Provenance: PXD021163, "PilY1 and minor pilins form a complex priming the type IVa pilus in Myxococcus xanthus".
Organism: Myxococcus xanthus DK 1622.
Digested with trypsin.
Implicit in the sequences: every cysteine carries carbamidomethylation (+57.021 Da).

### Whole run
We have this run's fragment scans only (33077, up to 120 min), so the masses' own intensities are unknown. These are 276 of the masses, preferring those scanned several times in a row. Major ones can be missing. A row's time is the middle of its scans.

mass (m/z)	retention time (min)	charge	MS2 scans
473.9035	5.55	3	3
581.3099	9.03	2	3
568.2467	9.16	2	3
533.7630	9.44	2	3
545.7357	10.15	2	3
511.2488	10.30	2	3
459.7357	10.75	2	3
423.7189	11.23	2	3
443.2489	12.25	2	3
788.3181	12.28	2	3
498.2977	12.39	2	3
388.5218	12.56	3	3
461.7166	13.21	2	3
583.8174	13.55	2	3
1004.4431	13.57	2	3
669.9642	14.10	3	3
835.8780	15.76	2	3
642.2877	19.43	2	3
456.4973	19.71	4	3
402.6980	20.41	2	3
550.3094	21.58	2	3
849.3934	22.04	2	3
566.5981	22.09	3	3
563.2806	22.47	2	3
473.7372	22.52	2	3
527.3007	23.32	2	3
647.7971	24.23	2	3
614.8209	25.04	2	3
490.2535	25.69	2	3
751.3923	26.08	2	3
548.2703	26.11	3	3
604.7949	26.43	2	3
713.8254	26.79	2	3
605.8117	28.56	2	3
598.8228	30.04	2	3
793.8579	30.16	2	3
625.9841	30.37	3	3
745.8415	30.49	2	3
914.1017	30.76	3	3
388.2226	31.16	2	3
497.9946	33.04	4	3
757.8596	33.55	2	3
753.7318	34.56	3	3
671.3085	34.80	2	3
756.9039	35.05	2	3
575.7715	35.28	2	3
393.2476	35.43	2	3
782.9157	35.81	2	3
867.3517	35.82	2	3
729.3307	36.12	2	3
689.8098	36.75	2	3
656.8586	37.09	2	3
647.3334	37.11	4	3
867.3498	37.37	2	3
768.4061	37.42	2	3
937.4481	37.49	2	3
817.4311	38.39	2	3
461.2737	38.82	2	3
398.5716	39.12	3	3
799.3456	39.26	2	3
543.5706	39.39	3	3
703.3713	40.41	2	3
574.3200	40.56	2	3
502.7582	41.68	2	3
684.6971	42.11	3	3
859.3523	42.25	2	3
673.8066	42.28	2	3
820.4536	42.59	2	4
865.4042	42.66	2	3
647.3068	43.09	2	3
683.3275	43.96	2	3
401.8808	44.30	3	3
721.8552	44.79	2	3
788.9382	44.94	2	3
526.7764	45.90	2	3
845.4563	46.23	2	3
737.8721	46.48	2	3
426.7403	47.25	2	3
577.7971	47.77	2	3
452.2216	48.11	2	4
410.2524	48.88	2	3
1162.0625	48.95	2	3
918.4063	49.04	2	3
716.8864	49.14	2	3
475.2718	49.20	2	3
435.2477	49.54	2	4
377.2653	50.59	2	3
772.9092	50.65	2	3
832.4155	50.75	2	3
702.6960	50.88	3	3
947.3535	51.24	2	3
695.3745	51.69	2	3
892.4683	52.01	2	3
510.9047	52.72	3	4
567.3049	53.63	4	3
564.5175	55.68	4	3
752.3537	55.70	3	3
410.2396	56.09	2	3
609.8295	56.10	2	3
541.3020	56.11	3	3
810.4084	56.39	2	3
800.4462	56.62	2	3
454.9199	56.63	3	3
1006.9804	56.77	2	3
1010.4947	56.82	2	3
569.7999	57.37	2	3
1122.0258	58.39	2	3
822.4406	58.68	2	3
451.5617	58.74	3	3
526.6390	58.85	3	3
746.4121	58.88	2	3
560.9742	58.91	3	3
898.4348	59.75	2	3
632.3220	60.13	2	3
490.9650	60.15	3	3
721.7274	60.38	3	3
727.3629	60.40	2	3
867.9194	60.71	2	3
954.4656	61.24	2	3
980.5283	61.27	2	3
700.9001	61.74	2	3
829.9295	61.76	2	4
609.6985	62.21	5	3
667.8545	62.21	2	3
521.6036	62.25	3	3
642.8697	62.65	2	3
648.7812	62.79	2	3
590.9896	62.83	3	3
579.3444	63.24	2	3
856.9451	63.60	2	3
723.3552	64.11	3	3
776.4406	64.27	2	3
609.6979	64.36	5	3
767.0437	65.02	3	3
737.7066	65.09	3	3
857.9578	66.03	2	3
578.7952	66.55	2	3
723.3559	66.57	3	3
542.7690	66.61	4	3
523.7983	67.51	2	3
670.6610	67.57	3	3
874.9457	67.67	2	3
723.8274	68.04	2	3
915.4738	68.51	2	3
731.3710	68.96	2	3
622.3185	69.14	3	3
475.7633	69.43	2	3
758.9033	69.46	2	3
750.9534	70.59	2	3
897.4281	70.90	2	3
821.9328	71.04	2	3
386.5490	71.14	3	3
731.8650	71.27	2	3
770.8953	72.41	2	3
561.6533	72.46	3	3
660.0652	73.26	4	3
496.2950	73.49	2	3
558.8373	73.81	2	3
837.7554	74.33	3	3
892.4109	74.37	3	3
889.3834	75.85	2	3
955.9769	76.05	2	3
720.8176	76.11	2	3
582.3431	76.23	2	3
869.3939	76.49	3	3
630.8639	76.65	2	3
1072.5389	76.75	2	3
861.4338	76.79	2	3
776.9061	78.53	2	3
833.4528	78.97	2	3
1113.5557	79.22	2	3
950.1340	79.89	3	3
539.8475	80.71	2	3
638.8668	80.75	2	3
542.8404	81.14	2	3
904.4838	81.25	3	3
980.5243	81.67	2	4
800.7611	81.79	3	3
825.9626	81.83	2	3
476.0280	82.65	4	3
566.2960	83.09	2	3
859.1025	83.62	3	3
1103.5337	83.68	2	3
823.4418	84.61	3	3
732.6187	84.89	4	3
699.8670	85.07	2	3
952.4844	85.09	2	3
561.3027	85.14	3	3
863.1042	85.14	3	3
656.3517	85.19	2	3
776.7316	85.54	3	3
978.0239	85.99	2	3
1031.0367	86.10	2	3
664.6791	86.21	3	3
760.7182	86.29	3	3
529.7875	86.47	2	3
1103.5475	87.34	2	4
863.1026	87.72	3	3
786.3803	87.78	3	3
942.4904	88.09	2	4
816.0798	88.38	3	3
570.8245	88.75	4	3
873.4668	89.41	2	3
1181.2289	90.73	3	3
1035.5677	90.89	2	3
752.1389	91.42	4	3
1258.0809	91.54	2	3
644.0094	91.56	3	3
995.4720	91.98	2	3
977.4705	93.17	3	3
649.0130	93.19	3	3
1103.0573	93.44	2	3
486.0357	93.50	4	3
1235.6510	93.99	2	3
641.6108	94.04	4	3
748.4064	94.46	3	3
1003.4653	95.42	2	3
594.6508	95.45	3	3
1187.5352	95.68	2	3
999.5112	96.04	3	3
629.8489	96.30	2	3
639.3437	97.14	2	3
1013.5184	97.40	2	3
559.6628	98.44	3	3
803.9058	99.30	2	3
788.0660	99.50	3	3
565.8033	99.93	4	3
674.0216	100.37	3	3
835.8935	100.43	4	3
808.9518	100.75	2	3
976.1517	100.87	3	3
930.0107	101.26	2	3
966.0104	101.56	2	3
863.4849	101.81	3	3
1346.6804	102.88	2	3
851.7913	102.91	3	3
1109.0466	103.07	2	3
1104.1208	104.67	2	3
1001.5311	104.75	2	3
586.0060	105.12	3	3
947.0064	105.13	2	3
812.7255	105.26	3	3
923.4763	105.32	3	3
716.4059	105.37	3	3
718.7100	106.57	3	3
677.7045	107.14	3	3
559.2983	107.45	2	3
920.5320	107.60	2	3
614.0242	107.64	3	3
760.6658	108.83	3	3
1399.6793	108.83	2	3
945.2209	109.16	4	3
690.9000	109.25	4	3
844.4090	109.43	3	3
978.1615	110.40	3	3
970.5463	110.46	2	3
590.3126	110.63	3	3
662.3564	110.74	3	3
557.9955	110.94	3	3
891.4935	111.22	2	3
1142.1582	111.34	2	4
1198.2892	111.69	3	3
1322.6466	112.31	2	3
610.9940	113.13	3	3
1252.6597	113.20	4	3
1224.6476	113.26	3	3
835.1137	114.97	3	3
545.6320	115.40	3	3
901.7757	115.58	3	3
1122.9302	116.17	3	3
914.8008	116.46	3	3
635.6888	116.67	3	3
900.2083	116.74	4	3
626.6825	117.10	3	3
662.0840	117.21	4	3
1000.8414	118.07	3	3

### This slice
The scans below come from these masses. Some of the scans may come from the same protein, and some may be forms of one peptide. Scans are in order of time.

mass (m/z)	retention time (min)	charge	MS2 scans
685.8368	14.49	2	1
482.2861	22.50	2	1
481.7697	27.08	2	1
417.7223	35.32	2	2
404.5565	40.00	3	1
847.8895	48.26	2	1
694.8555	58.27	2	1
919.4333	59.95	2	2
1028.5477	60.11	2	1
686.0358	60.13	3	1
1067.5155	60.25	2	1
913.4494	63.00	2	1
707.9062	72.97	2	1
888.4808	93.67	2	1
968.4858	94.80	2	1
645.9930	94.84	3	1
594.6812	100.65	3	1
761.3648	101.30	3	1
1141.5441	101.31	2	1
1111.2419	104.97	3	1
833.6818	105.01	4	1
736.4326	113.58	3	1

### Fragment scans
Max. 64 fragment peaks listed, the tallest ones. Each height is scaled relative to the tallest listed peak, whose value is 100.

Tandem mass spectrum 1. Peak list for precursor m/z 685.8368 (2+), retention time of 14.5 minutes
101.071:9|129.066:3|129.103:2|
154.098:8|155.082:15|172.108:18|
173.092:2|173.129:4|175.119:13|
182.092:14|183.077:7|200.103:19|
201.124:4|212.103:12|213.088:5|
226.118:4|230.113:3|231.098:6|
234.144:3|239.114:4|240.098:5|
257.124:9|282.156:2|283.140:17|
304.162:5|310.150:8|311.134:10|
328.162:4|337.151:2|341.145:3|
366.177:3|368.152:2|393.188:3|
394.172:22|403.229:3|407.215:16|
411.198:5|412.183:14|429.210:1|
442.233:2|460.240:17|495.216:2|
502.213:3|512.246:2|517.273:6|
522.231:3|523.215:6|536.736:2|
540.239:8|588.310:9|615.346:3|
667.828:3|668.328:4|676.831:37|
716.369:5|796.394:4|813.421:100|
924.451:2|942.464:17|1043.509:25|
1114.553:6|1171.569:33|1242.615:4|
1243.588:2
Candidate peptides:
- QAGATEPQANVER	0.99
Fragment assignments: y1 175.119 | y2 304.162 | y3 403.229 | y4 517.273 | y5 588.310 | y6 716.369 | y7 813.421 | y7^2 407.215 | y8 942.464 | y9 1043.509 | y10 1114.553 | y11 1171.569 | y12 1242.615 | b2 200.103 | b3 257.124 | b4 328.162 | b5 429.210 | y7-NH3 796.394 | y8-H2O 924.451 | b2-H2O 182.092 | b2-NH3 183.077 | b3-H2O 239.114 | b3-NH3 240.098 | b4-H2O 310.150 | b4-NH3 311.134 | b5-H2O 411.198 | b5-NH3 412.183 | b6-H2O 540.239 | a1 101.071 | a2 172.108 | parent-H2O^2 676.831 | AG internal 129.066 | AT-H2O internal 155.082 | AT internal 173.092 | GAT-H2O internal 212.103 | TE-H2O internal 213.088 | PQ internal 226.118 | GAT internal 230.113 | TE internal 231.098

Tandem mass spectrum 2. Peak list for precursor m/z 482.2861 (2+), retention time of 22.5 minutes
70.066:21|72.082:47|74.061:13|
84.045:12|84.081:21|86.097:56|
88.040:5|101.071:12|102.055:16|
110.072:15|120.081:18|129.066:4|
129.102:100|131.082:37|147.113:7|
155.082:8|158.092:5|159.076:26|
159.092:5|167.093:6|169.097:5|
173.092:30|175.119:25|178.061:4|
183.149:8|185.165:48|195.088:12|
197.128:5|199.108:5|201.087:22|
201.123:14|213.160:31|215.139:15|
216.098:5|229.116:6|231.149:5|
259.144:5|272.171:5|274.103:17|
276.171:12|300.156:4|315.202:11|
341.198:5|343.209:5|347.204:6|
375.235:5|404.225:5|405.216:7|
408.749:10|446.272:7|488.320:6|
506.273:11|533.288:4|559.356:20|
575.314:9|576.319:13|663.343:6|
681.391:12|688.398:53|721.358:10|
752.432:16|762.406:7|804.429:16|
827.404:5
Candidate peptides:
- FKEALVTR	0.99
Fragment assignments: y1 175.119 | y3 375.235 | y4 488.320 | y5 559.356 | y7^2 408.749 | b2 276.171 | b3 405.216 | b6 688.398 | y1-NH3 158.092 | b2-NH3 259.144 | V immonium 72.082 | T immonium 74.061 | E-H2O immonium 84.045 | K-NH3 immonium 84.081 | L/I immonium 86.097 | E immonium 102.055 | F immonium 120.081

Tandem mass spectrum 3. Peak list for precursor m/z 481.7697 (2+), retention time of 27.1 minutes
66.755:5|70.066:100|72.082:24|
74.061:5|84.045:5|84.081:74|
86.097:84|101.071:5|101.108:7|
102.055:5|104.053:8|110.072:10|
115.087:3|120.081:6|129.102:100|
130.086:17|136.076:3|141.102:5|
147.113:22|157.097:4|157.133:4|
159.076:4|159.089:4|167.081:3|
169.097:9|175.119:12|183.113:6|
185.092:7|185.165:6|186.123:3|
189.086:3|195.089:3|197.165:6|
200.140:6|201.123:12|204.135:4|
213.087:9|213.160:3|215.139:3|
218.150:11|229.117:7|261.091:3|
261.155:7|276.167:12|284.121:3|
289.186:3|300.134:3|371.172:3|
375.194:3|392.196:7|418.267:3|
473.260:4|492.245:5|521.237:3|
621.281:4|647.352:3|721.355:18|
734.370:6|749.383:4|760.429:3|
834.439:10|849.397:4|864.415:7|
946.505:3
Candidate peptides:
- KLSLEMGGK	0.99
Fragment assignments: y1 147.113 | y2 204.135 | y3 261.155 | y4 392.196 | y5 521.237 | y7 721.355 | y8 834.439 | y1-H2O 129.102 | y1-NH3 130.086 | y2-H2O 186.123 | a1 101.108 | parent-NH3^2 473.260 | E-H2O immonium 84.045 | K-NH3 immonium 84.081 | L/I immonium 86.097 | E immonium 102.055 | M immonium 104.053

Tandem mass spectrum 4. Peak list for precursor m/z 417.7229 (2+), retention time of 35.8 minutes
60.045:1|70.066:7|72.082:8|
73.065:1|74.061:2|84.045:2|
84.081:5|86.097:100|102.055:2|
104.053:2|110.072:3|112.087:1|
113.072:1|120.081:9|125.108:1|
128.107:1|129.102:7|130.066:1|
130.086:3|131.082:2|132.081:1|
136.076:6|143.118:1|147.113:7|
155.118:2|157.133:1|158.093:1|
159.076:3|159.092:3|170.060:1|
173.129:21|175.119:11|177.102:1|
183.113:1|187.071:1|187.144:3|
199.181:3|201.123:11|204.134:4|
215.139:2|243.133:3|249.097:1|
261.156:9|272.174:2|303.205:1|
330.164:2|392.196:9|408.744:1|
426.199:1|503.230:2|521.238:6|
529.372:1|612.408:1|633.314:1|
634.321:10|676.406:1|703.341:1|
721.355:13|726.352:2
Against scan 3, this peptide measures about 128.09 Da lighter. The peaks in common include that scan's y1, y2, y3, y4, y5 and y7.
Candidate peptides:
- LSLEMGGK	0.99
Fragment assignments: y1 147.113 | y2 204.134 | y3 261.156 | y4 392.196 | y5 521.238 | y6 634.321 | y7 721.355 | b2 201.123 | y1-H2O 129.102 | y1-NH3 130.086 | y5-H2O 503.230 | y7-H2O 703.341 | b2-H2O 183.113 | a2 173.129 | LE-CO internal 215.139 | LE internal 243.133 | SLE internal 330.164 | S immonium 60.045 | E-H2O immonium 84.045 | K-NH3 immonium 84.081 | L/I immonium 86.097 | E immonium 102.055 | M immonium 104.053

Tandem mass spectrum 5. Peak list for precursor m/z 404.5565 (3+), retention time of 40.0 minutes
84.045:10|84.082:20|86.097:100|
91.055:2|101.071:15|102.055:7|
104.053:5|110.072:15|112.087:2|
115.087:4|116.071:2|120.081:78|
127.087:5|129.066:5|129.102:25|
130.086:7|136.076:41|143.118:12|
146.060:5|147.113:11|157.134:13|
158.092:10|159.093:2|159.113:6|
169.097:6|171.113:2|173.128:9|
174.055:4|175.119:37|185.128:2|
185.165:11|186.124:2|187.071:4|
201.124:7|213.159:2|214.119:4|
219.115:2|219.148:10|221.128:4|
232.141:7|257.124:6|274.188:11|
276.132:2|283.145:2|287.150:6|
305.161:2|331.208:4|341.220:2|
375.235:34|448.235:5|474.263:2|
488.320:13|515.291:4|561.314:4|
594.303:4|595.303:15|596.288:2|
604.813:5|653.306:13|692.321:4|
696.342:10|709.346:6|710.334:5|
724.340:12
Candidate peptides:
- FRYEGALTVR	0.99
Fragment assignments: y1 175.119 | y2 274.188 | y3 375.235 | y4 488.320 | b4 596.288 | b5 653.306 | b6 724.340 | y1-NH3 158.092 | b2-NH3 287.150 | GA-CO internal 101.071 | GA internal 129.066 | AL-CO internal 157.134 | TV-CO internal 173.128 | AL internal 185.128 | EG internal 187.071 | TV internal 201.124 | E-H2O immonium 84.045 | L/I immonium 86.097 | E immonium 102.055 | R-NH3 immonium 112.087 | F immonium 120.081 | Y immonium 136.076 | y1-NH3+i 159.093

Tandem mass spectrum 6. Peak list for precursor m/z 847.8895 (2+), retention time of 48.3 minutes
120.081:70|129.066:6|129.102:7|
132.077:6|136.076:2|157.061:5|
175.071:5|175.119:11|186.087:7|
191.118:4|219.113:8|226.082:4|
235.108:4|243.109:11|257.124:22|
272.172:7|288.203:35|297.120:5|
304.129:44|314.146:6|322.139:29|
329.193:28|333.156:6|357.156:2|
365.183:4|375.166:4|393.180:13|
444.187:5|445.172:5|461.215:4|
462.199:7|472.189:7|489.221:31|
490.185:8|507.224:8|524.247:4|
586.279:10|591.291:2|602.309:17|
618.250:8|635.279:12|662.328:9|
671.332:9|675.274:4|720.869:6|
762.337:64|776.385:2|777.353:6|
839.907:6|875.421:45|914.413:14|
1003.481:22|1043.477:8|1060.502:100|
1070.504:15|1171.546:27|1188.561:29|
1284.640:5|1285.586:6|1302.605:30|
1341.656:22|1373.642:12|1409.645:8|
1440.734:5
Candidate peptides:
- SSFANQGQICLCGPR	0.99
Fragment assignments: y1 175.119 | y2 272.172 | y3 329.193 | y4 489.221 | y5 602.309 | y6 762.337 | y7 875.421 | y8 1003.481 | y9 1060.502 | y10 1188.561 | y11 1302.605 | y12 1373.642 | b2 175.071 | b3 322.139 | b4 393.180 | b5 507.224 | b6 635.279 | y9-NH3 1043.477 | y10-NH3 1171.546 | y10-NH3^2 586.279 | y11-NH3 1285.586 | b2-H2O 157.061 | b3-H2O 304.129 | b4-H2O 375.166 | b6-NH3 618.250 | b7-NH3 675.274 | a4 365.183 | AN internal 186.087 | FA-CO internal 191.118 | FA internal 219.113 | SF internal 235.108 | NQ internal 243.109 | ANQ internal 314.146 | FAN internal 333.156 | FANQ internal 461.215 | F immonium 120.081

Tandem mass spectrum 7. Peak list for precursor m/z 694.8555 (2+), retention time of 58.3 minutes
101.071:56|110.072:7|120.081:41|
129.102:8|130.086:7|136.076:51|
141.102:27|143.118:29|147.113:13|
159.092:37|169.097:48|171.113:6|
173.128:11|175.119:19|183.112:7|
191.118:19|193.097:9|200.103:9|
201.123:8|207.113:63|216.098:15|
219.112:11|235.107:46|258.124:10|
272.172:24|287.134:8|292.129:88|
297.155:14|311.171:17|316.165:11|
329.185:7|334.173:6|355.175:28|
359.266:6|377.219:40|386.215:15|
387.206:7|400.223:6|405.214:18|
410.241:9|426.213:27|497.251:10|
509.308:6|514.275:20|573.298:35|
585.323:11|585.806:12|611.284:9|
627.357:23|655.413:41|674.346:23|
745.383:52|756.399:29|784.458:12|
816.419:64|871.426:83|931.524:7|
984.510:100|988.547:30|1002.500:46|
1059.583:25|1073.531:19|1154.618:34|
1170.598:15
Candidate peptides:
- AFPAWAATPATER	0.90
Fragment assignments: y1 175.119 | y3 405.214 | y5 573.298 | y6 674.346 | y7 745.383 | y9 1002.500 | y10 1073.531 | y11 1170.598 | y11^2 585.806 | b2 219.112 | b3 316.165 | b4 387.206 | b8 816.419 | b10 984.510 | y2-NH3 287.134 | a2 191.118 | PAW internal 355.175 | PAWA internal 426.213 | PAWAA internal 497.251 | F immonium 120.081 | W immonium 159.092
Further peaks fit a co-eluting peptide: AYGIIDEIQNPR, charge 2, m/z 694.86; its peaks: b2 235.107 | y2 272.172 | b3 292.129 | y3 386.215 | y4 514.275 | y5 627.357 | y6 756.399 | y7 871.426 | y10 1154.618

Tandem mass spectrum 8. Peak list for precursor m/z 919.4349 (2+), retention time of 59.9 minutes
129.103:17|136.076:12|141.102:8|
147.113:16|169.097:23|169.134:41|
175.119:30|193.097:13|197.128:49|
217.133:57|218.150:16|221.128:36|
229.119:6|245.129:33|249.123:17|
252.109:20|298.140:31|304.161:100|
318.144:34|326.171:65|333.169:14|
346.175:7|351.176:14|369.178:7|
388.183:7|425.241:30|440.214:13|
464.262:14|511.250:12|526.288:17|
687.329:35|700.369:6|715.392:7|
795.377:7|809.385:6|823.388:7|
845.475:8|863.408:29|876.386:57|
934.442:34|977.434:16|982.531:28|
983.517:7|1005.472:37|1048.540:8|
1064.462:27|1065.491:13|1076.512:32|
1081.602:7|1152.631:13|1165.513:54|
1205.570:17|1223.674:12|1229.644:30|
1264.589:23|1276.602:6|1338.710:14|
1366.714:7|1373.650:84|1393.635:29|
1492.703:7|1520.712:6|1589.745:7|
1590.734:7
Candidate peptides:
- GYPFPAEAAAGTCEGALR	0.99
Fragment assignments: y1 175.119 | y8 863.408 | y9 934.442 | y10 1005.472 | y11 1076.512 | y12 1205.570 | y13 1276.602 | y14 1373.650 | y14^2 687.329 | y15 1520.712 | y16^2 809.385 | b3 318.144 | a2 193.097 | PAE internal 298.140 | PAEA internal 369.178 | PAEAA internal 440.214 | PAEAAA internal 511.250 | Y immonium 136.076
Further peaks fit a co-eluting peptide: TSAQLDAAVHAAGVTLDAK, charge 2, m/z 919.98; its peaks: y1 147.113 | y2 218.150 | b4 388.183 | y9 845.475 | y10 982.531 | y11 1081.602 | y12 1152.631 | y13 1223.674 | y14 1338.710

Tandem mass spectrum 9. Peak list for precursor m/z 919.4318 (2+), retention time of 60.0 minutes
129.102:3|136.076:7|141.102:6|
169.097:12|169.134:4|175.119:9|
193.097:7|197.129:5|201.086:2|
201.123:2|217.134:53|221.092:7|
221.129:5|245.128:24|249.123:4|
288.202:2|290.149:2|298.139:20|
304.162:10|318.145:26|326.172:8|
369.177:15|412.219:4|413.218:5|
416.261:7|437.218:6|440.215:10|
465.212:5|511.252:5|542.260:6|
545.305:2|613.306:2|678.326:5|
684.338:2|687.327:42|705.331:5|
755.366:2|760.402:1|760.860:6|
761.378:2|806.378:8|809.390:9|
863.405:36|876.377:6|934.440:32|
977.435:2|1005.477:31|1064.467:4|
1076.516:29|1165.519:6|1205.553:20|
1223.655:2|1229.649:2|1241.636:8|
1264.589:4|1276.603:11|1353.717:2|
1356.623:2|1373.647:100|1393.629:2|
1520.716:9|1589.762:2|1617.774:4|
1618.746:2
Same precursor as scan 8 and at about the same time. Recurring here: that scan's y10, y11, y12, y13, y14, y14^2, y15 and y16^2.
Candidate peptides:
- GYPFPAEAAAGTCEGALR	0.99
Fragment assignments: y1 175.119 | y2 288.202 | y4 416.261 | y5 545.305 | y6 705.331 | y7 806.378 | y8 863.405 | y9 934.440 | y10 1005.477 | y11 1076.516 | y12 1205.553 | y13 1276.603 | y14 1373.647 | y14^2 687.327 | y15 1520.716 | y15^2 760.860 | y16 1617.774 | y16^2 809.390 | b2 221.092 | b3 318.145 | b4 465.212 | y14-NH3 1356.623 | y14-H2O^2 678.326 | a2 193.097 | a3 290.149 | a4 437.218 | PA-CO internal 141.102 | PA internal 169.097 | AE internal 201.086 | PF-CO internal 217.134 | PF internal 245.128 | PAE internal 298.139 | PAEA internal 369.177 | PFPA internal 413.218 | PAEAA internal 440.215 | PAEAAA internal 511.252 | PFPAE internal 542.260 | Y immonium 136.076

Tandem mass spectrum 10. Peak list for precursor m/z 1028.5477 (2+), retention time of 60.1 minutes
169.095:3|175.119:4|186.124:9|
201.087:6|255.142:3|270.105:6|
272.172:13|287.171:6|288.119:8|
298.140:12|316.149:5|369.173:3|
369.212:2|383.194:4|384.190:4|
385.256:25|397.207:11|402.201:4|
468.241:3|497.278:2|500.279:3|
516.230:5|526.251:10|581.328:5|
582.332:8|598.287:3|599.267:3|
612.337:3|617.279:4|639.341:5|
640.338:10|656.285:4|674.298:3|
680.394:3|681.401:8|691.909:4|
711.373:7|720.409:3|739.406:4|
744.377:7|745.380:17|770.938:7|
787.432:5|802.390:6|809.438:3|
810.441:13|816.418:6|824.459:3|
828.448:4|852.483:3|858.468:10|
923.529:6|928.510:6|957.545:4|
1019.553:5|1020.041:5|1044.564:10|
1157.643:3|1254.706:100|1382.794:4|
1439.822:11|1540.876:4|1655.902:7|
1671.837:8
Candidate peptides:
- AESIDTGKPLSVASTVDIPR	0.99
Fragment assignments: y1 175.119 | y2 272.172 | y3 385.256 | y4 500.279 | y7 787.432 | y8 858.468 | y9 957.545 | y10 1044.564 | y11 1157.643 | y12 1254.706 | y13 1382.794 | y13^2 691.909 | y14 1439.822 | y14^2 720.409 | y15 1540.876 | y15^2 770.938 | y16 1655.902 | y16^2 828.448 | y18^2 928.510 | b2 201.087 | b3 288.119 | b5 516.230 | b6 617.279 | b7 674.298 | b8 802.390 | b17 1671.837 | y2-NH3 255.142 | y5-NH3 582.332 | b3-H2O 270.105 | b4-H2O 383.194 | b6-H2O 599.267 | b7-H2O 656.285 | parent-H2O^2 1019.553 | parent-NH3^2 1020.041 | GK internal 186.124 | TGK internal 287.171 | SID-H2O internal 298.140 | SID internal 316.149 | DTGK internal 402.201

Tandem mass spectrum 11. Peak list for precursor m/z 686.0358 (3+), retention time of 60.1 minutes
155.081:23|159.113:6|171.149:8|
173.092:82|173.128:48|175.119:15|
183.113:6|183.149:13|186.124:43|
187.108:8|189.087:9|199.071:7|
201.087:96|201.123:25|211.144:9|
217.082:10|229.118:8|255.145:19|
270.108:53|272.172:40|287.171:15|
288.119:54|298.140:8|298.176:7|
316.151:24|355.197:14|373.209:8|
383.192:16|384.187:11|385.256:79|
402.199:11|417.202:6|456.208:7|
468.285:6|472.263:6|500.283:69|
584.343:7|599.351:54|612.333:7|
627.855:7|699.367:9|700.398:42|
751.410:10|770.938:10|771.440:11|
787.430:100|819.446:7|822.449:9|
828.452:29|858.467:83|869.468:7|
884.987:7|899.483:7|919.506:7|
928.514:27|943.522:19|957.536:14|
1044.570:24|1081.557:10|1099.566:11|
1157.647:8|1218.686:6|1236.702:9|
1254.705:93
The same neutral mass as scan 10, in a different charge state and at about the same time. Shared peaks include that scan's y8, y9, y10, y11, y12, y15^2, y16^2 and y18^2.
Candidate peptides:
- AESIDTGKPLSVASTVDIPR	0.99
Fragment assignments: y1 175.119 | y2 272.172 | y3 385.256 | y4 500.283 | y5 599.351 | y6 700.398 | y7 787.430 | y8 858.467 | y9 957.536 | y10 1044.570 | y11 1157.647 | y12 1254.705 | y12^2 627.855 | y15^2 770.938 | y16^2 828.452 | y17^2 884.987 | y18^2 928.514 | b2 201.087 | b3 288.119 | b11 1099.566 | y2-NH3 255.145 | y12-H2O 1236.702 | y16-H2O^2 819.446 | y18-H2O^2 919.506 | b3-H2O 270.108 | b4-H2O 383.192 | b11-H2O 1081.557 | a2 173.092 | SV-CO internal 159.113 | SI-CO internal 173.128 | SI-H2O internal 183.113 | PL-CO internal 183.149 | GK internal 186.124 | SV internal 187.108 | ST internal 189.087 | ES-H2O internal 199.071 | SI internal 201.123 | PL internal 211.144 | ES internal 217.082 | ID internal 229.118 | TGK internal 287.171 | SID-H2O internal 298.140 | PLS internal 298.176 | SID internal 316.151 | DTGK internal 402.199 | PLSVA internal 468.285 | y15^2+i 771.440

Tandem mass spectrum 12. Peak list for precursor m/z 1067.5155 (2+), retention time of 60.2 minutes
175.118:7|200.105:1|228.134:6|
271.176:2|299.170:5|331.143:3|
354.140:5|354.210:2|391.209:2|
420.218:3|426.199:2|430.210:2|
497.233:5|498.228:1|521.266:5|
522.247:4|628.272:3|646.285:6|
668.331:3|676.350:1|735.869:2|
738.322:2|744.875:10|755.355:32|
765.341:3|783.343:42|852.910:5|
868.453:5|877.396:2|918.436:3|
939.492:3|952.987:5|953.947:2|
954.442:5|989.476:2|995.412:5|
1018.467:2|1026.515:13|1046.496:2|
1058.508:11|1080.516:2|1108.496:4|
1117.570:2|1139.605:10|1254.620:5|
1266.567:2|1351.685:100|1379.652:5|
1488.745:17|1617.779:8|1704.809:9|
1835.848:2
Candidate peptides:
- VGAAMSEHPDISAISFTGSTR	0.99
Fragment assignments: y1 175.118 | y4 420.218 | y5 521.266 | y6 668.331 | y7 755.355 | y8 868.453 | y9 939.492 | y10 1026.515 | y11 1139.605 | y12 1254.620 | y13 1351.685 | y13^2 676.350 | y14 1488.745 | y14^2 744.875 | y15 1617.779 | y16 1704.809 | y16^2 852.910 | y17 1835.848 | y17^2 918.436 | y18^2 953.947 | y19^2 989.476 | b3 228.134 | b4 299.170 | b5 430.210 | b7 646.285 | b8 783.343 | b10 995.412 | b11 1108.496 | b13 1266.567 | b14 1379.652 | y14-H2O^2 735.869 | b7-H2O 628.272 | b8-H2O 765.341 | a4 271.176 | a11 1080.516 | parent-H2O^2 1058.508 | GAAM internal 331.143 | SEH internal 354.140 | y18^2+i 954.442

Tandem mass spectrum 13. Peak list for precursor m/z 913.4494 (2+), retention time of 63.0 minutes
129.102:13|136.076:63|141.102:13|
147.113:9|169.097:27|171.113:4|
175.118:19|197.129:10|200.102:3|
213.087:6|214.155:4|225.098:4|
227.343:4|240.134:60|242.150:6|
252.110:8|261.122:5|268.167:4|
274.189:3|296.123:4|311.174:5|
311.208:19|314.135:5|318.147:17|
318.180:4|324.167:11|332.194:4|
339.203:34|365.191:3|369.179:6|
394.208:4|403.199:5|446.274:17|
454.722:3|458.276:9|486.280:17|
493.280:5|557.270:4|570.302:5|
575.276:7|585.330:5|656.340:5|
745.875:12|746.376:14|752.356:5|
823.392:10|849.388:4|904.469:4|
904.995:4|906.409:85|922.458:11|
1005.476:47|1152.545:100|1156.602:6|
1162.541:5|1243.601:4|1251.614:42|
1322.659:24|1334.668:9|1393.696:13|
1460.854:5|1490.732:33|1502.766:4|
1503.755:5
Candidate peptides:
- ATYPAAVFVGCQDATVR	0.99
Fragment assignments: y1 175.118 | y2 274.189 | y4 446.274 | y7 849.388 | y8 906.409 | y9 1005.476 | y10 1152.545 | y11 1251.614 | y12 1322.659 | y13 1393.696 | y14 1490.732 | y14^2 745.875 | b6 575.276 | b3-H2O 318.147 | b6-H2O 557.270 | b7-H2O 656.340 | PA-CO internal 141.102 | PA internal 169.097 | AV internal 171.113 | PAA internal 240.134 | AAV internal 242.150 | YP internal 261.122 | AVF internal 318.180 | PAAV internal 339.203 | YPAA internal 403.199 | Y immonium 136.076 | y14^2+i 746.376

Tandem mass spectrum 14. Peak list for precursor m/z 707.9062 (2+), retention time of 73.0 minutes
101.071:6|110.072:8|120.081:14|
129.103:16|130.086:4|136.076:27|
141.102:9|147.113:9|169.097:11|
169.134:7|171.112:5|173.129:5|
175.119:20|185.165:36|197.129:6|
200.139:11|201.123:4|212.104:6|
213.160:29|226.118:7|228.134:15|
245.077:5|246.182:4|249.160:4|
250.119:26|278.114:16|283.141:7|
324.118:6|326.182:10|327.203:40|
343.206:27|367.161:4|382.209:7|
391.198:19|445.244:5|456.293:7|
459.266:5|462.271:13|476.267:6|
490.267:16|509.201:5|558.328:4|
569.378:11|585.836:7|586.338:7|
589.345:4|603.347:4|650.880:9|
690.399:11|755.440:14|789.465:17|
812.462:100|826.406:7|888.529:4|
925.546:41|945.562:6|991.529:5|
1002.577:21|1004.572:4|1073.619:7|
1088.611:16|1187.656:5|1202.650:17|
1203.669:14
Candidate peptides:
- VLNYIGGELLPAR	0.99
Fragment assignments: y1 175.119 | y3 343.206 | y4 456.293 | y5 569.378 | y7 755.440 | y8 812.462 | y9 925.546 | y10 1088.611 | y11 1202.650 | b2 213.160 | b3 327.203 | b4 490.267 | b5 603.347 | y3-NH3 326.182 | a2 185.165 | a4 462.271 | PA-CO internal 141.102 | PA internal 169.097 | IG internal 171.112 | LN-CO internal 200.139 | LN internal 228.134 | NY-CO internal 250.119 | NY internal 278.114 | LNY internal 391.198 | Y immonium 136.076
Further peaks fit a co-eluting peptide: EDPAGGVVTLGMLR, charge 2, m/z 707.87; its peaks: b2 245.077 | y4 476.267 | y5 589.345 | y6 690.399 | y7 789.465 | y8 888.529 | y10 1002.577 | y11 1073.619

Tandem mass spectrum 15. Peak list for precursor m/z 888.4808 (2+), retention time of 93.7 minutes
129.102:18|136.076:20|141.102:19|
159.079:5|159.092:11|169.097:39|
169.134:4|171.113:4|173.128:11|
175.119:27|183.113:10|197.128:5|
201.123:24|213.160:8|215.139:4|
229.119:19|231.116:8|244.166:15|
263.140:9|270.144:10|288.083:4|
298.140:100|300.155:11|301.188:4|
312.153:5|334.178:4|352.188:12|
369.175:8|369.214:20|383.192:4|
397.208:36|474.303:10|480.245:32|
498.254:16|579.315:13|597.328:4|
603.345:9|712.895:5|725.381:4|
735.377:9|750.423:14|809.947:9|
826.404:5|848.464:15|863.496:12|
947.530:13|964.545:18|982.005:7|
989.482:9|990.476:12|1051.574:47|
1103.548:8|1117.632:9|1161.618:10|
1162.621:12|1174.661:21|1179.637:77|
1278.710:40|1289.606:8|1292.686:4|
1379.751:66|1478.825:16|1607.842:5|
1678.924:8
Candidate peptides:
- PAEVTVQSTLFESLVR	0.99
Fragment assignments: y1 175.119 | y4 474.303 | y5 603.345 | y6 750.423 | y7 863.496 | y8 964.545 | y9 1051.574 | y10 1179.637 | y11 1278.710 | y12 1379.751 | y13 1478.825 | y14 1607.842 | y15 1678.924 | b2 169.097 | b3 298.140 | b4 397.208 | b5 498.254 | b6 597.328 | b7 725.381 | y8-NH3 947.530 | y10-H2O 1161.618 | y10-NH3 1162.621 | b5-H2O 480.245 | b6-H2O 579.315 | a2 141.102 | a3 270.144 | a4 369.214 | VT-CO internal 173.128 | VT-H2O internal 183.113 | TL-H2O internal 197.128 | VT internal 201.123 | LV internal 213.160 | TL internal 215.139 | EV internal 229.119 | AEV internal 300.155

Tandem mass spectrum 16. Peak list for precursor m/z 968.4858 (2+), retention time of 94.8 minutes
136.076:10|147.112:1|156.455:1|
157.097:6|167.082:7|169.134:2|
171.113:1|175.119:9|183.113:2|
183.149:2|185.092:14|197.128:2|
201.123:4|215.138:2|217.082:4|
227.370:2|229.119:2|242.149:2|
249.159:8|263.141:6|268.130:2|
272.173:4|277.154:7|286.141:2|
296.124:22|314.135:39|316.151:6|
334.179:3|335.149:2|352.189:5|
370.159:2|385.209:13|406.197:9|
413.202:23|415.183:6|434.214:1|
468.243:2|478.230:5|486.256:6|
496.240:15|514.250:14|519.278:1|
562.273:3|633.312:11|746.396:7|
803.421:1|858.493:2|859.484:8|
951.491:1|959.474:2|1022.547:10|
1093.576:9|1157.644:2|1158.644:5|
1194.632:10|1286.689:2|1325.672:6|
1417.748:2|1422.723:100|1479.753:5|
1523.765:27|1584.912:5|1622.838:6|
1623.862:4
Candidate peptides:
- PSEVTPMTAYLLAQVCR	0.99
Fragment assignments: y1 175.119 | y2 335.149 | y3 434.214 | y4 562.273 | y5 633.312 | y6 746.396 | y7 859.484 | y8 1022.547 | y9 1093.576 | y10 1194.632 | y11 1325.672 | y12 1422.723 | y13 1523.765 | y14 1622.838 | b2 185.092 | b3 314.135 | b4 413.202 | b5 514.250 | b2-H2O 167.082 | b3-H2O 296.124 | b5-H2O 496.240 | a2 157.097 | a3 286.141 | a4 385.209 | a5 486.256 | parent-H2O^2 959.474 | VT-H2O internal 183.113 | VT internal 201.123 | SE internal 217.082 | EV internal 229.119 | YL-CO internal 249.159 | YL internal 277.154 | SEV internal 316.151 | Y immonium 136.076

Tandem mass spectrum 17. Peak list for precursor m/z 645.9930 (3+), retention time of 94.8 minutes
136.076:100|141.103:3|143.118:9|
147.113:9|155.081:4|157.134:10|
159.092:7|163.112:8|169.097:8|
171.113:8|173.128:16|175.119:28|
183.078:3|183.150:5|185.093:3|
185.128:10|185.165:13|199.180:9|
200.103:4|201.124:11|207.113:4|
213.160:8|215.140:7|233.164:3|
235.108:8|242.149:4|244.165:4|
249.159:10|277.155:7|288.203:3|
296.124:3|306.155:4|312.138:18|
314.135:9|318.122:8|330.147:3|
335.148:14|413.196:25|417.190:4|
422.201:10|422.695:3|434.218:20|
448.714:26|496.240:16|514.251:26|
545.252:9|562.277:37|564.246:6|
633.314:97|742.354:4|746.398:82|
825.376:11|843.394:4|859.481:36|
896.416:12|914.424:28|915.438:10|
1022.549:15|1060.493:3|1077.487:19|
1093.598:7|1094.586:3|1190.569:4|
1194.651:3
The same neutral mass as scan 16, in a different charge state and at about the same time. Shared peaks include that scan's y3, y4, y5, y6, y7, y8, y9 and y10.
Candidate peptides:
- PSEVTPMTAYLLAQVCR	0.99
Fragment assignments: y1 175.119 | y2 335.148 | y3 434.218 | y4 562.277 | y5 633.314 | y6 746.398 | y7 859.481 | y8 1022.549 | y9 1093.598 | y10 1194.651 | b2 185.093 | b3 314.135 | b4 413.196 | b5 514.251 | b7 742.354 | b8 843.394 | b9 914.424 | b10 1077.487 | b11 1190.569 | y2-NH3 318.122 | y3-NH3 417.190 | y4-NH3 545.252 | b3-H2O 296.124 | b5-H2O 496.240 | b8-H2O 825.376 | b9-H2O 896.416 | LA-CO internal 157.134 | VT-CO internal 173.128 | LA internal 185.128 | AQ internal 200.103 | VT internal 201.124 | AY-CO internal 207.113 | AY internal 235.108 | YL-CO internal 249.159 | YL internal 277.155 | TPM-H2O internal 312.138 | TPM internal 330.147 | PMTAY internal 564.246 | Y immonium 136.076

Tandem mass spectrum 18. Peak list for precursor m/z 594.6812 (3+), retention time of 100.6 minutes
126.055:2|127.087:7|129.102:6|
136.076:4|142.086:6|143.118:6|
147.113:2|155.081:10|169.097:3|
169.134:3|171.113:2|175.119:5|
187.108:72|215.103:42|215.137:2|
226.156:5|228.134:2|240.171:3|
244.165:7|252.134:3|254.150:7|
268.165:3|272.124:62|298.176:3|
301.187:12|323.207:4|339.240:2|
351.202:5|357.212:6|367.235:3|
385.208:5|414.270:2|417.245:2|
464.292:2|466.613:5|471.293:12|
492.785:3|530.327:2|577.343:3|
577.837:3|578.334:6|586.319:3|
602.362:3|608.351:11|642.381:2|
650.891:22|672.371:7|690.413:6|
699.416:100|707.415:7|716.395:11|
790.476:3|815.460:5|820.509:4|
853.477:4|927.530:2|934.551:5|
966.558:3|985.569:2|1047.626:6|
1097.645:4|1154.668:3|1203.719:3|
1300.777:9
Candidate peptides:
- DVGLPPGVLNLVHGLGPK	0.99
Fragment assignments: y1 147.113 | y2 244.165 | y3 301.187 | y4 414.270 | y5 471.293 | y6 608.351 | y7 707.415 | y8 820.509 | y9 934.551 | y10 1047.626 | y12 1203.719 | y12^2 602.362 | y13 1300.777 | y13^2 650.891 | y14^2 699.416 | b2 215.103 | b3 272.124 | b4 385.208 | y1-H2O 129.102 | y2-H2O 226.156 | y13-NH3^2 642.381 | a2 187.108 | a4 357.212 | PG-CO internal 127.087 | GL-CO internal 143.118 | PG internal 155.081 | GL internal 171.113 | LN internal 228.134 | PPG internal 252.134 | PGV internal 254.150 | GLP internal 268.165 | PPGV internal 351.202 | VGLP internal 367.235

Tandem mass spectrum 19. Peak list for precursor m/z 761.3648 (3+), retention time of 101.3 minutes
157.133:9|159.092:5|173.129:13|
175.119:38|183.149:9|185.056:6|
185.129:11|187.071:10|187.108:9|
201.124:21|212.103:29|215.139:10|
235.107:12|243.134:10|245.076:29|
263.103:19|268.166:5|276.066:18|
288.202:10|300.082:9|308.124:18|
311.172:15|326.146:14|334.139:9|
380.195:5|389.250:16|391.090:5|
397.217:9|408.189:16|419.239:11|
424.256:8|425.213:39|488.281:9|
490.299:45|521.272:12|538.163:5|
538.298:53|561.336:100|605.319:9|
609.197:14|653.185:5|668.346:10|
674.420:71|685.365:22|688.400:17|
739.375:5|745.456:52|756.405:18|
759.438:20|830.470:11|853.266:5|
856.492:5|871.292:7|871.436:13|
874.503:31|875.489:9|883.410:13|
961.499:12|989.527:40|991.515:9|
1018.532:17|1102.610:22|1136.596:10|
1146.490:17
Candidate peptides:
- NPNVIFADCDFDEALATTLR	0.99
Fragment assignments: y1 175.119 | y2 288.202 | y3 389.250 | y4 490.299 | y5 561.336 | y6 674.420 | y7 745.456 | y8 874.503 | y9 989.527 | y10 1136.596 | b2 212.103 | b3 326.146 | b4 425.213 | b5 538.298 | b6 685.365 | b7 756.405 | b8 871.436 | b10 1146.490 | y8-H2O 856.492 | b4-NH3 408.189 | b5-NH3 521.272 | b6-NH3 668.346 | b7-NH3 739.375 | a4 397.217 | AL-CO internal 157.133 | AL internal 185.129 | AD internal 187.071 | TL internal 215.139 | DF-CO internal 235.107 | DE internal 245.076 | DF internal 263.103 | DC internal 276.066 | PNV internal 311.172 | FAD internal 334.139 | DCD internal 391.090 | PNVI internal 424.256 | DCDF internal 538.163

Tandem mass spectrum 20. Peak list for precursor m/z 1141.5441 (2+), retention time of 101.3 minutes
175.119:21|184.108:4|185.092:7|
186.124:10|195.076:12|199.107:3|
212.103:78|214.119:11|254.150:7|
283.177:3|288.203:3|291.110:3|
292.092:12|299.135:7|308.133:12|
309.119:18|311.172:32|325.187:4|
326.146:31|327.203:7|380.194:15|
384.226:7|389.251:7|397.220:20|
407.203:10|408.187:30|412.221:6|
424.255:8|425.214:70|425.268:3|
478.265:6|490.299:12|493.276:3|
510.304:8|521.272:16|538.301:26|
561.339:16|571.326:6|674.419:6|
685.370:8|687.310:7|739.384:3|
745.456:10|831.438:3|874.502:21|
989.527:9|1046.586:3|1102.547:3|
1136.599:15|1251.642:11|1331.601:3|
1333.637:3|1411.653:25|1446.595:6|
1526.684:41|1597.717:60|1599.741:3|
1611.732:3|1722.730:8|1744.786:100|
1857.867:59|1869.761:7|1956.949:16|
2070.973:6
The same neutral mass as scan 19, at another charge and at about the same time. Shared peaks include that scan's y3, y4, y5, y6, y7, y8, y9 and y10.
Candidate peptides:
- NPNVIFADCDFDEALATTLR	0.99
Fragment assignments: y1 175.119 | y2 288.203 | y3 389.251 | y4 490.299 | y5 561.339 | y6 674.419 | y7 745.456 | y8 874.502 | y9 989.527 | y10 1136.599 | y12 1411.653 | y13 1526.684 | y14 1597.717 | y15 1744.786 | y16 1857.867 | y17 1956.949 | y18 2070.973 | b2 212.103 | b3 326.146 | b4 425.214 | b5 538.301 | b6 685.370 | b2-NH3 195.076 | b3-H2O 308.133 | b3-NH3 309.119 | b4-H2O 407.203 | b4-NH3 408.187 | b5-NH3 521.272 | b7-NH3 739.384 | a2 184.108 | a4 397.220 | a5 510.304 | NV-CO internal 186.124 | NV internal 214.119 | PNV internal 311.172 | NVI internal 327.203 | PNVI internal 424.255 | PNVIF internal 571.326

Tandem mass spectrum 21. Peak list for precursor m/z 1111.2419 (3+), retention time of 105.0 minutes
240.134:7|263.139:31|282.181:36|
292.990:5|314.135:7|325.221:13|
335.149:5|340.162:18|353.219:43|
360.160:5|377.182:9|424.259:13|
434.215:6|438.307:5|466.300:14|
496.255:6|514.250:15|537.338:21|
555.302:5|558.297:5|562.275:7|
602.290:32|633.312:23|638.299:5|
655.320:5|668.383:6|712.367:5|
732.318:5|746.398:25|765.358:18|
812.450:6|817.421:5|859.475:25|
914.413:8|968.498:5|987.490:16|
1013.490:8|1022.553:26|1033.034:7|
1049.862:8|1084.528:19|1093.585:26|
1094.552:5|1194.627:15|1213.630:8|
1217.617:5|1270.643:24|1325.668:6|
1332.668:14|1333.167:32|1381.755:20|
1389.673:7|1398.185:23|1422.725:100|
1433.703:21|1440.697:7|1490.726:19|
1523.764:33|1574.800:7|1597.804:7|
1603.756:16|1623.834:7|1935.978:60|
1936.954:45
Relative to scan 17, this peptide measures about 1395.75 Da heavier. Recurring here: scan 17's y3, y4, y5, y6, y7, y8, y9 and y10.
Candidate peptides:
- IAPALAMGNCVVAKPSEVTPMTAYLLAQVCR	0.99
Fragment assignments: y2 335.149 | y3 434.215 | y4 562.275 | y5 633.312 | y6 746.398 | y7 859.475 | y8 1022.553 | y9 1093.585 | y10 1194.627 | y11 1325.668 | y12 1422.725 | y13 1523.764 | y17 1935.978 | y17^2 968.498 | y24^2 1332.668 | y25^2 1398.185 | y26^2 1433.703 | y29^3 1049.862 | b3 282.181 | b4 353.219 | b5 466.300 | b6 537.338 | b7 668.383 | y25-NH3^2 1389.673 | a4 325.221 | a5 438.307 | APA internal 240.134 | PSE internal 314.135 | PSEVT internal 514.250 | y24^2+i 1333.167

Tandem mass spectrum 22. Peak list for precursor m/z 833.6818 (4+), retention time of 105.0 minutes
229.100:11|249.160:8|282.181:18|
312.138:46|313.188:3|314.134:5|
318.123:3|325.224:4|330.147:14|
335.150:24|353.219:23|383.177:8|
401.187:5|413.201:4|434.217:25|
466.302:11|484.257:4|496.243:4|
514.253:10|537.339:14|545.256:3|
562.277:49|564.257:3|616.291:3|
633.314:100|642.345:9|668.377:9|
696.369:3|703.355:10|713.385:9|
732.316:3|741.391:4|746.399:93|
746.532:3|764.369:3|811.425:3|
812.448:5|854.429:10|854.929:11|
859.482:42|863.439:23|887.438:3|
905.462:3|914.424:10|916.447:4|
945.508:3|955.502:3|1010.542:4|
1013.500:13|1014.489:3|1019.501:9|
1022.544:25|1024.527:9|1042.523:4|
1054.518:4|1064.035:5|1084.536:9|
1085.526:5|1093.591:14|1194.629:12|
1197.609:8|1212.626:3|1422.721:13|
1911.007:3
The same neutral mass as scan 21, in a different charge state and at about the same time. The peaks in common include scan 21's y4, y5, y6, y7, y8, y9, y10 and y12.
Candidate peptides:
- IAPALAMGNCVVAKPSEVTPMTAYLLAQVCR	0.99
Fragment assignments: y2 335.150 | y3 434.217 | y4 562.277 | y5 633.314 | y6 746.399 | y7 859.482 | y8 1022.544 | y9 1093.591 | y10 1194.629 | y12 1422.721 | b3 282.181 | b4 353.219 | b5 466.302 | b6 537.339 | b7 668.377 | b12 1197.609 | b19^2 955.502 | y2-NH3 318.123 | y4-NH3 545.256 | y5-NH3 616.291 | y12-NH3^2 703.355 | a4 325.224 | PM internal 229.100 | TPM-H2O internal 312.138 | KPS internal 313.188 | PSE internal 314.134 | TPM internal 330.147 | PMTA internal 401.187 | PSEV internal 413.201 | PALAM internal 484.257 | PSEVT internal 514.253

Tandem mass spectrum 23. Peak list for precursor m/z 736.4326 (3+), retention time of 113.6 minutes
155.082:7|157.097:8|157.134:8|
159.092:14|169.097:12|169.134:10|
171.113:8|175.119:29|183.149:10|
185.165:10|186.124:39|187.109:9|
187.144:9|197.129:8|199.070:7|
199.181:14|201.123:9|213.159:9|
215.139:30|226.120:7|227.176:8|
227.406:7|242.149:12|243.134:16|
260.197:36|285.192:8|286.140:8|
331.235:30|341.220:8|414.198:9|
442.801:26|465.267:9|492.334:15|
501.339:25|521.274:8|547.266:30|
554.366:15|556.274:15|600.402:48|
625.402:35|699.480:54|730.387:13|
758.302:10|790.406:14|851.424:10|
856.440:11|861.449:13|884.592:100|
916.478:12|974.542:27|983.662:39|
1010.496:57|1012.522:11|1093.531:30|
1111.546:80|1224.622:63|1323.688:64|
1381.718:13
Candidate peptides:
- ELVRSYFDTLVGKVVGIALK	0.99
Fragment assignments: y2 260.197 | y3 331.235 | y5 501.339 | y6 600.402 | y7 699.480 | y9 884.592 | y9^2 442.801 | y10 983.662 | y10^2 492.334 | b2 243.134 | b8 1010.496 | b9 1111.546 | b9^2 556.274 | b10 1224.622 | b11 1323.688 | b18^2 974.542 | b6-H2O 730.387 | b9-H2O 1093.531 | b9-H2O^2 547.266 | a2 215.139 | VG internal 157.097 | GI internal 171.113 | LV-CO internal 185.165 | GK internal 186.124 | LV internal 213.159 | GIA internal 242.149 | VGK internal 285.192 | VGIA internal 341.220

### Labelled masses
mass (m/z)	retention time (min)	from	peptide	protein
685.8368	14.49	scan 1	QAGATEPQANVER	DUF2378 family protein (Q1D519)
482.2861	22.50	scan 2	FKEALVTR	2-aminomuconic semialdehyde dehydrogenase (Q1DDU1)
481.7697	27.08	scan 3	KLSLEMGGK	2-aminomuconic semialdehyde dehydrogenase (Q1DDU1)
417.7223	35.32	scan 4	LSLEMGGK	2-aminomuconic semialdehyde dehydrogenase (Q1DDU1)
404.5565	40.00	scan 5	FRYEGALTVR	OmpA family protein (Q1D389)
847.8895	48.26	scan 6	SSFANQGQICLCGPR	2-aminomuconic semialdehyde dehydrogenase (Q1DDU1)
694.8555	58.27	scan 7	AFPAWAATPATER	2-aminomuconic semialdehyde dehydrogenase (Q1DDU1)
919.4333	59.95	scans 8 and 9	GYPFPAEAAAGTCEGALR	DUF2378 family protein (Q1D519)
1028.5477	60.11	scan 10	AESIDTGKPLSVASTVDIPR	2-aminomuconic semialdehyde dehydrogenase (Q1DDU1)
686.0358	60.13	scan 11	AESIDTGKPLSVASTVDIPR	2-aminomuconic semialdehyde dehydrogenase (Q1DDU1)
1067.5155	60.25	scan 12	VGAAMSEHPDISAISFTGSTR	2-aminomuconic semialdehyde dehydrogenase (Q1DDU1)
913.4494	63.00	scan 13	ATYPAAVFVGCQDATVR	DUF2378 family protein (Q1D519)
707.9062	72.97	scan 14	VLNYIGGELLPAR	2-aminomuconic semialdehyde dehydrogenase (Q1DDU1)
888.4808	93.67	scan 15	PAEVTVQSTLFESLVR	DUF2378 family protein (Q1D519)
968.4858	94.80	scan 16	PSEVTPMTAYLLAQVCR	2-aminomuconic semialdehyde dehydrogenase (Q1DDU1)
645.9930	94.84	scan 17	PSEVTPMTAYLLAQVCR	2-aminomuconic semialdehyde dehydrogenase (Q1DDU1)
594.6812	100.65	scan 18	DVGLPPGVLNLVHGLGPK	2-aminomuconic semialdehyde dehydrogenase (Q1DDU1)
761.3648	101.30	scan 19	NPNVIFADCDFDEALATTLR	2-aminomuconic semialdehyde dehydrogenase (Q1DDU1)
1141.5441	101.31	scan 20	NPNVIFADCDFDEALATTLR	2-aminomuconic semialdehyde dehydrogenase (Q1DDU1)
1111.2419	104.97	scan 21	IAPALAMGNCVVAKPSEVTPMTAYLLAQVCR	2-aminomuconic semialdehyde dehydrogenase (Q1DDU1)
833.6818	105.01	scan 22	IAPALAMGNCVVAKPSEVTPMTAYLLAQVCR	2-aminomuconic semialdehyde dehydrogenase (Q1DDU1)
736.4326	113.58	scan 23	ELVRSYFDTLVGKVVGIALK	DUF2378 family protein (Q1D519)

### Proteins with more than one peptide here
- Scans 1, 8, 9, 13, 15 and 23: 5 peptides of DUF2378 family protein (MXAN_4076, Q1D519). These scans cover residues 2-17, 41-57, 75-94 and 134-164 of its 178 residues.
- Scans 2, 3, 4, 6, 7, 10, 11, 12, 14, 16, 17, 18, 19, 20, 21 and 22: 12 peptides of 2-aminomuconic semialdehyde dehydrogenase (MXAN_0921, Q1DDU1). These scans cover residues 4-16, 53-65, 86-105, 160-229, 244-287 and 298-305 of its 480 residues.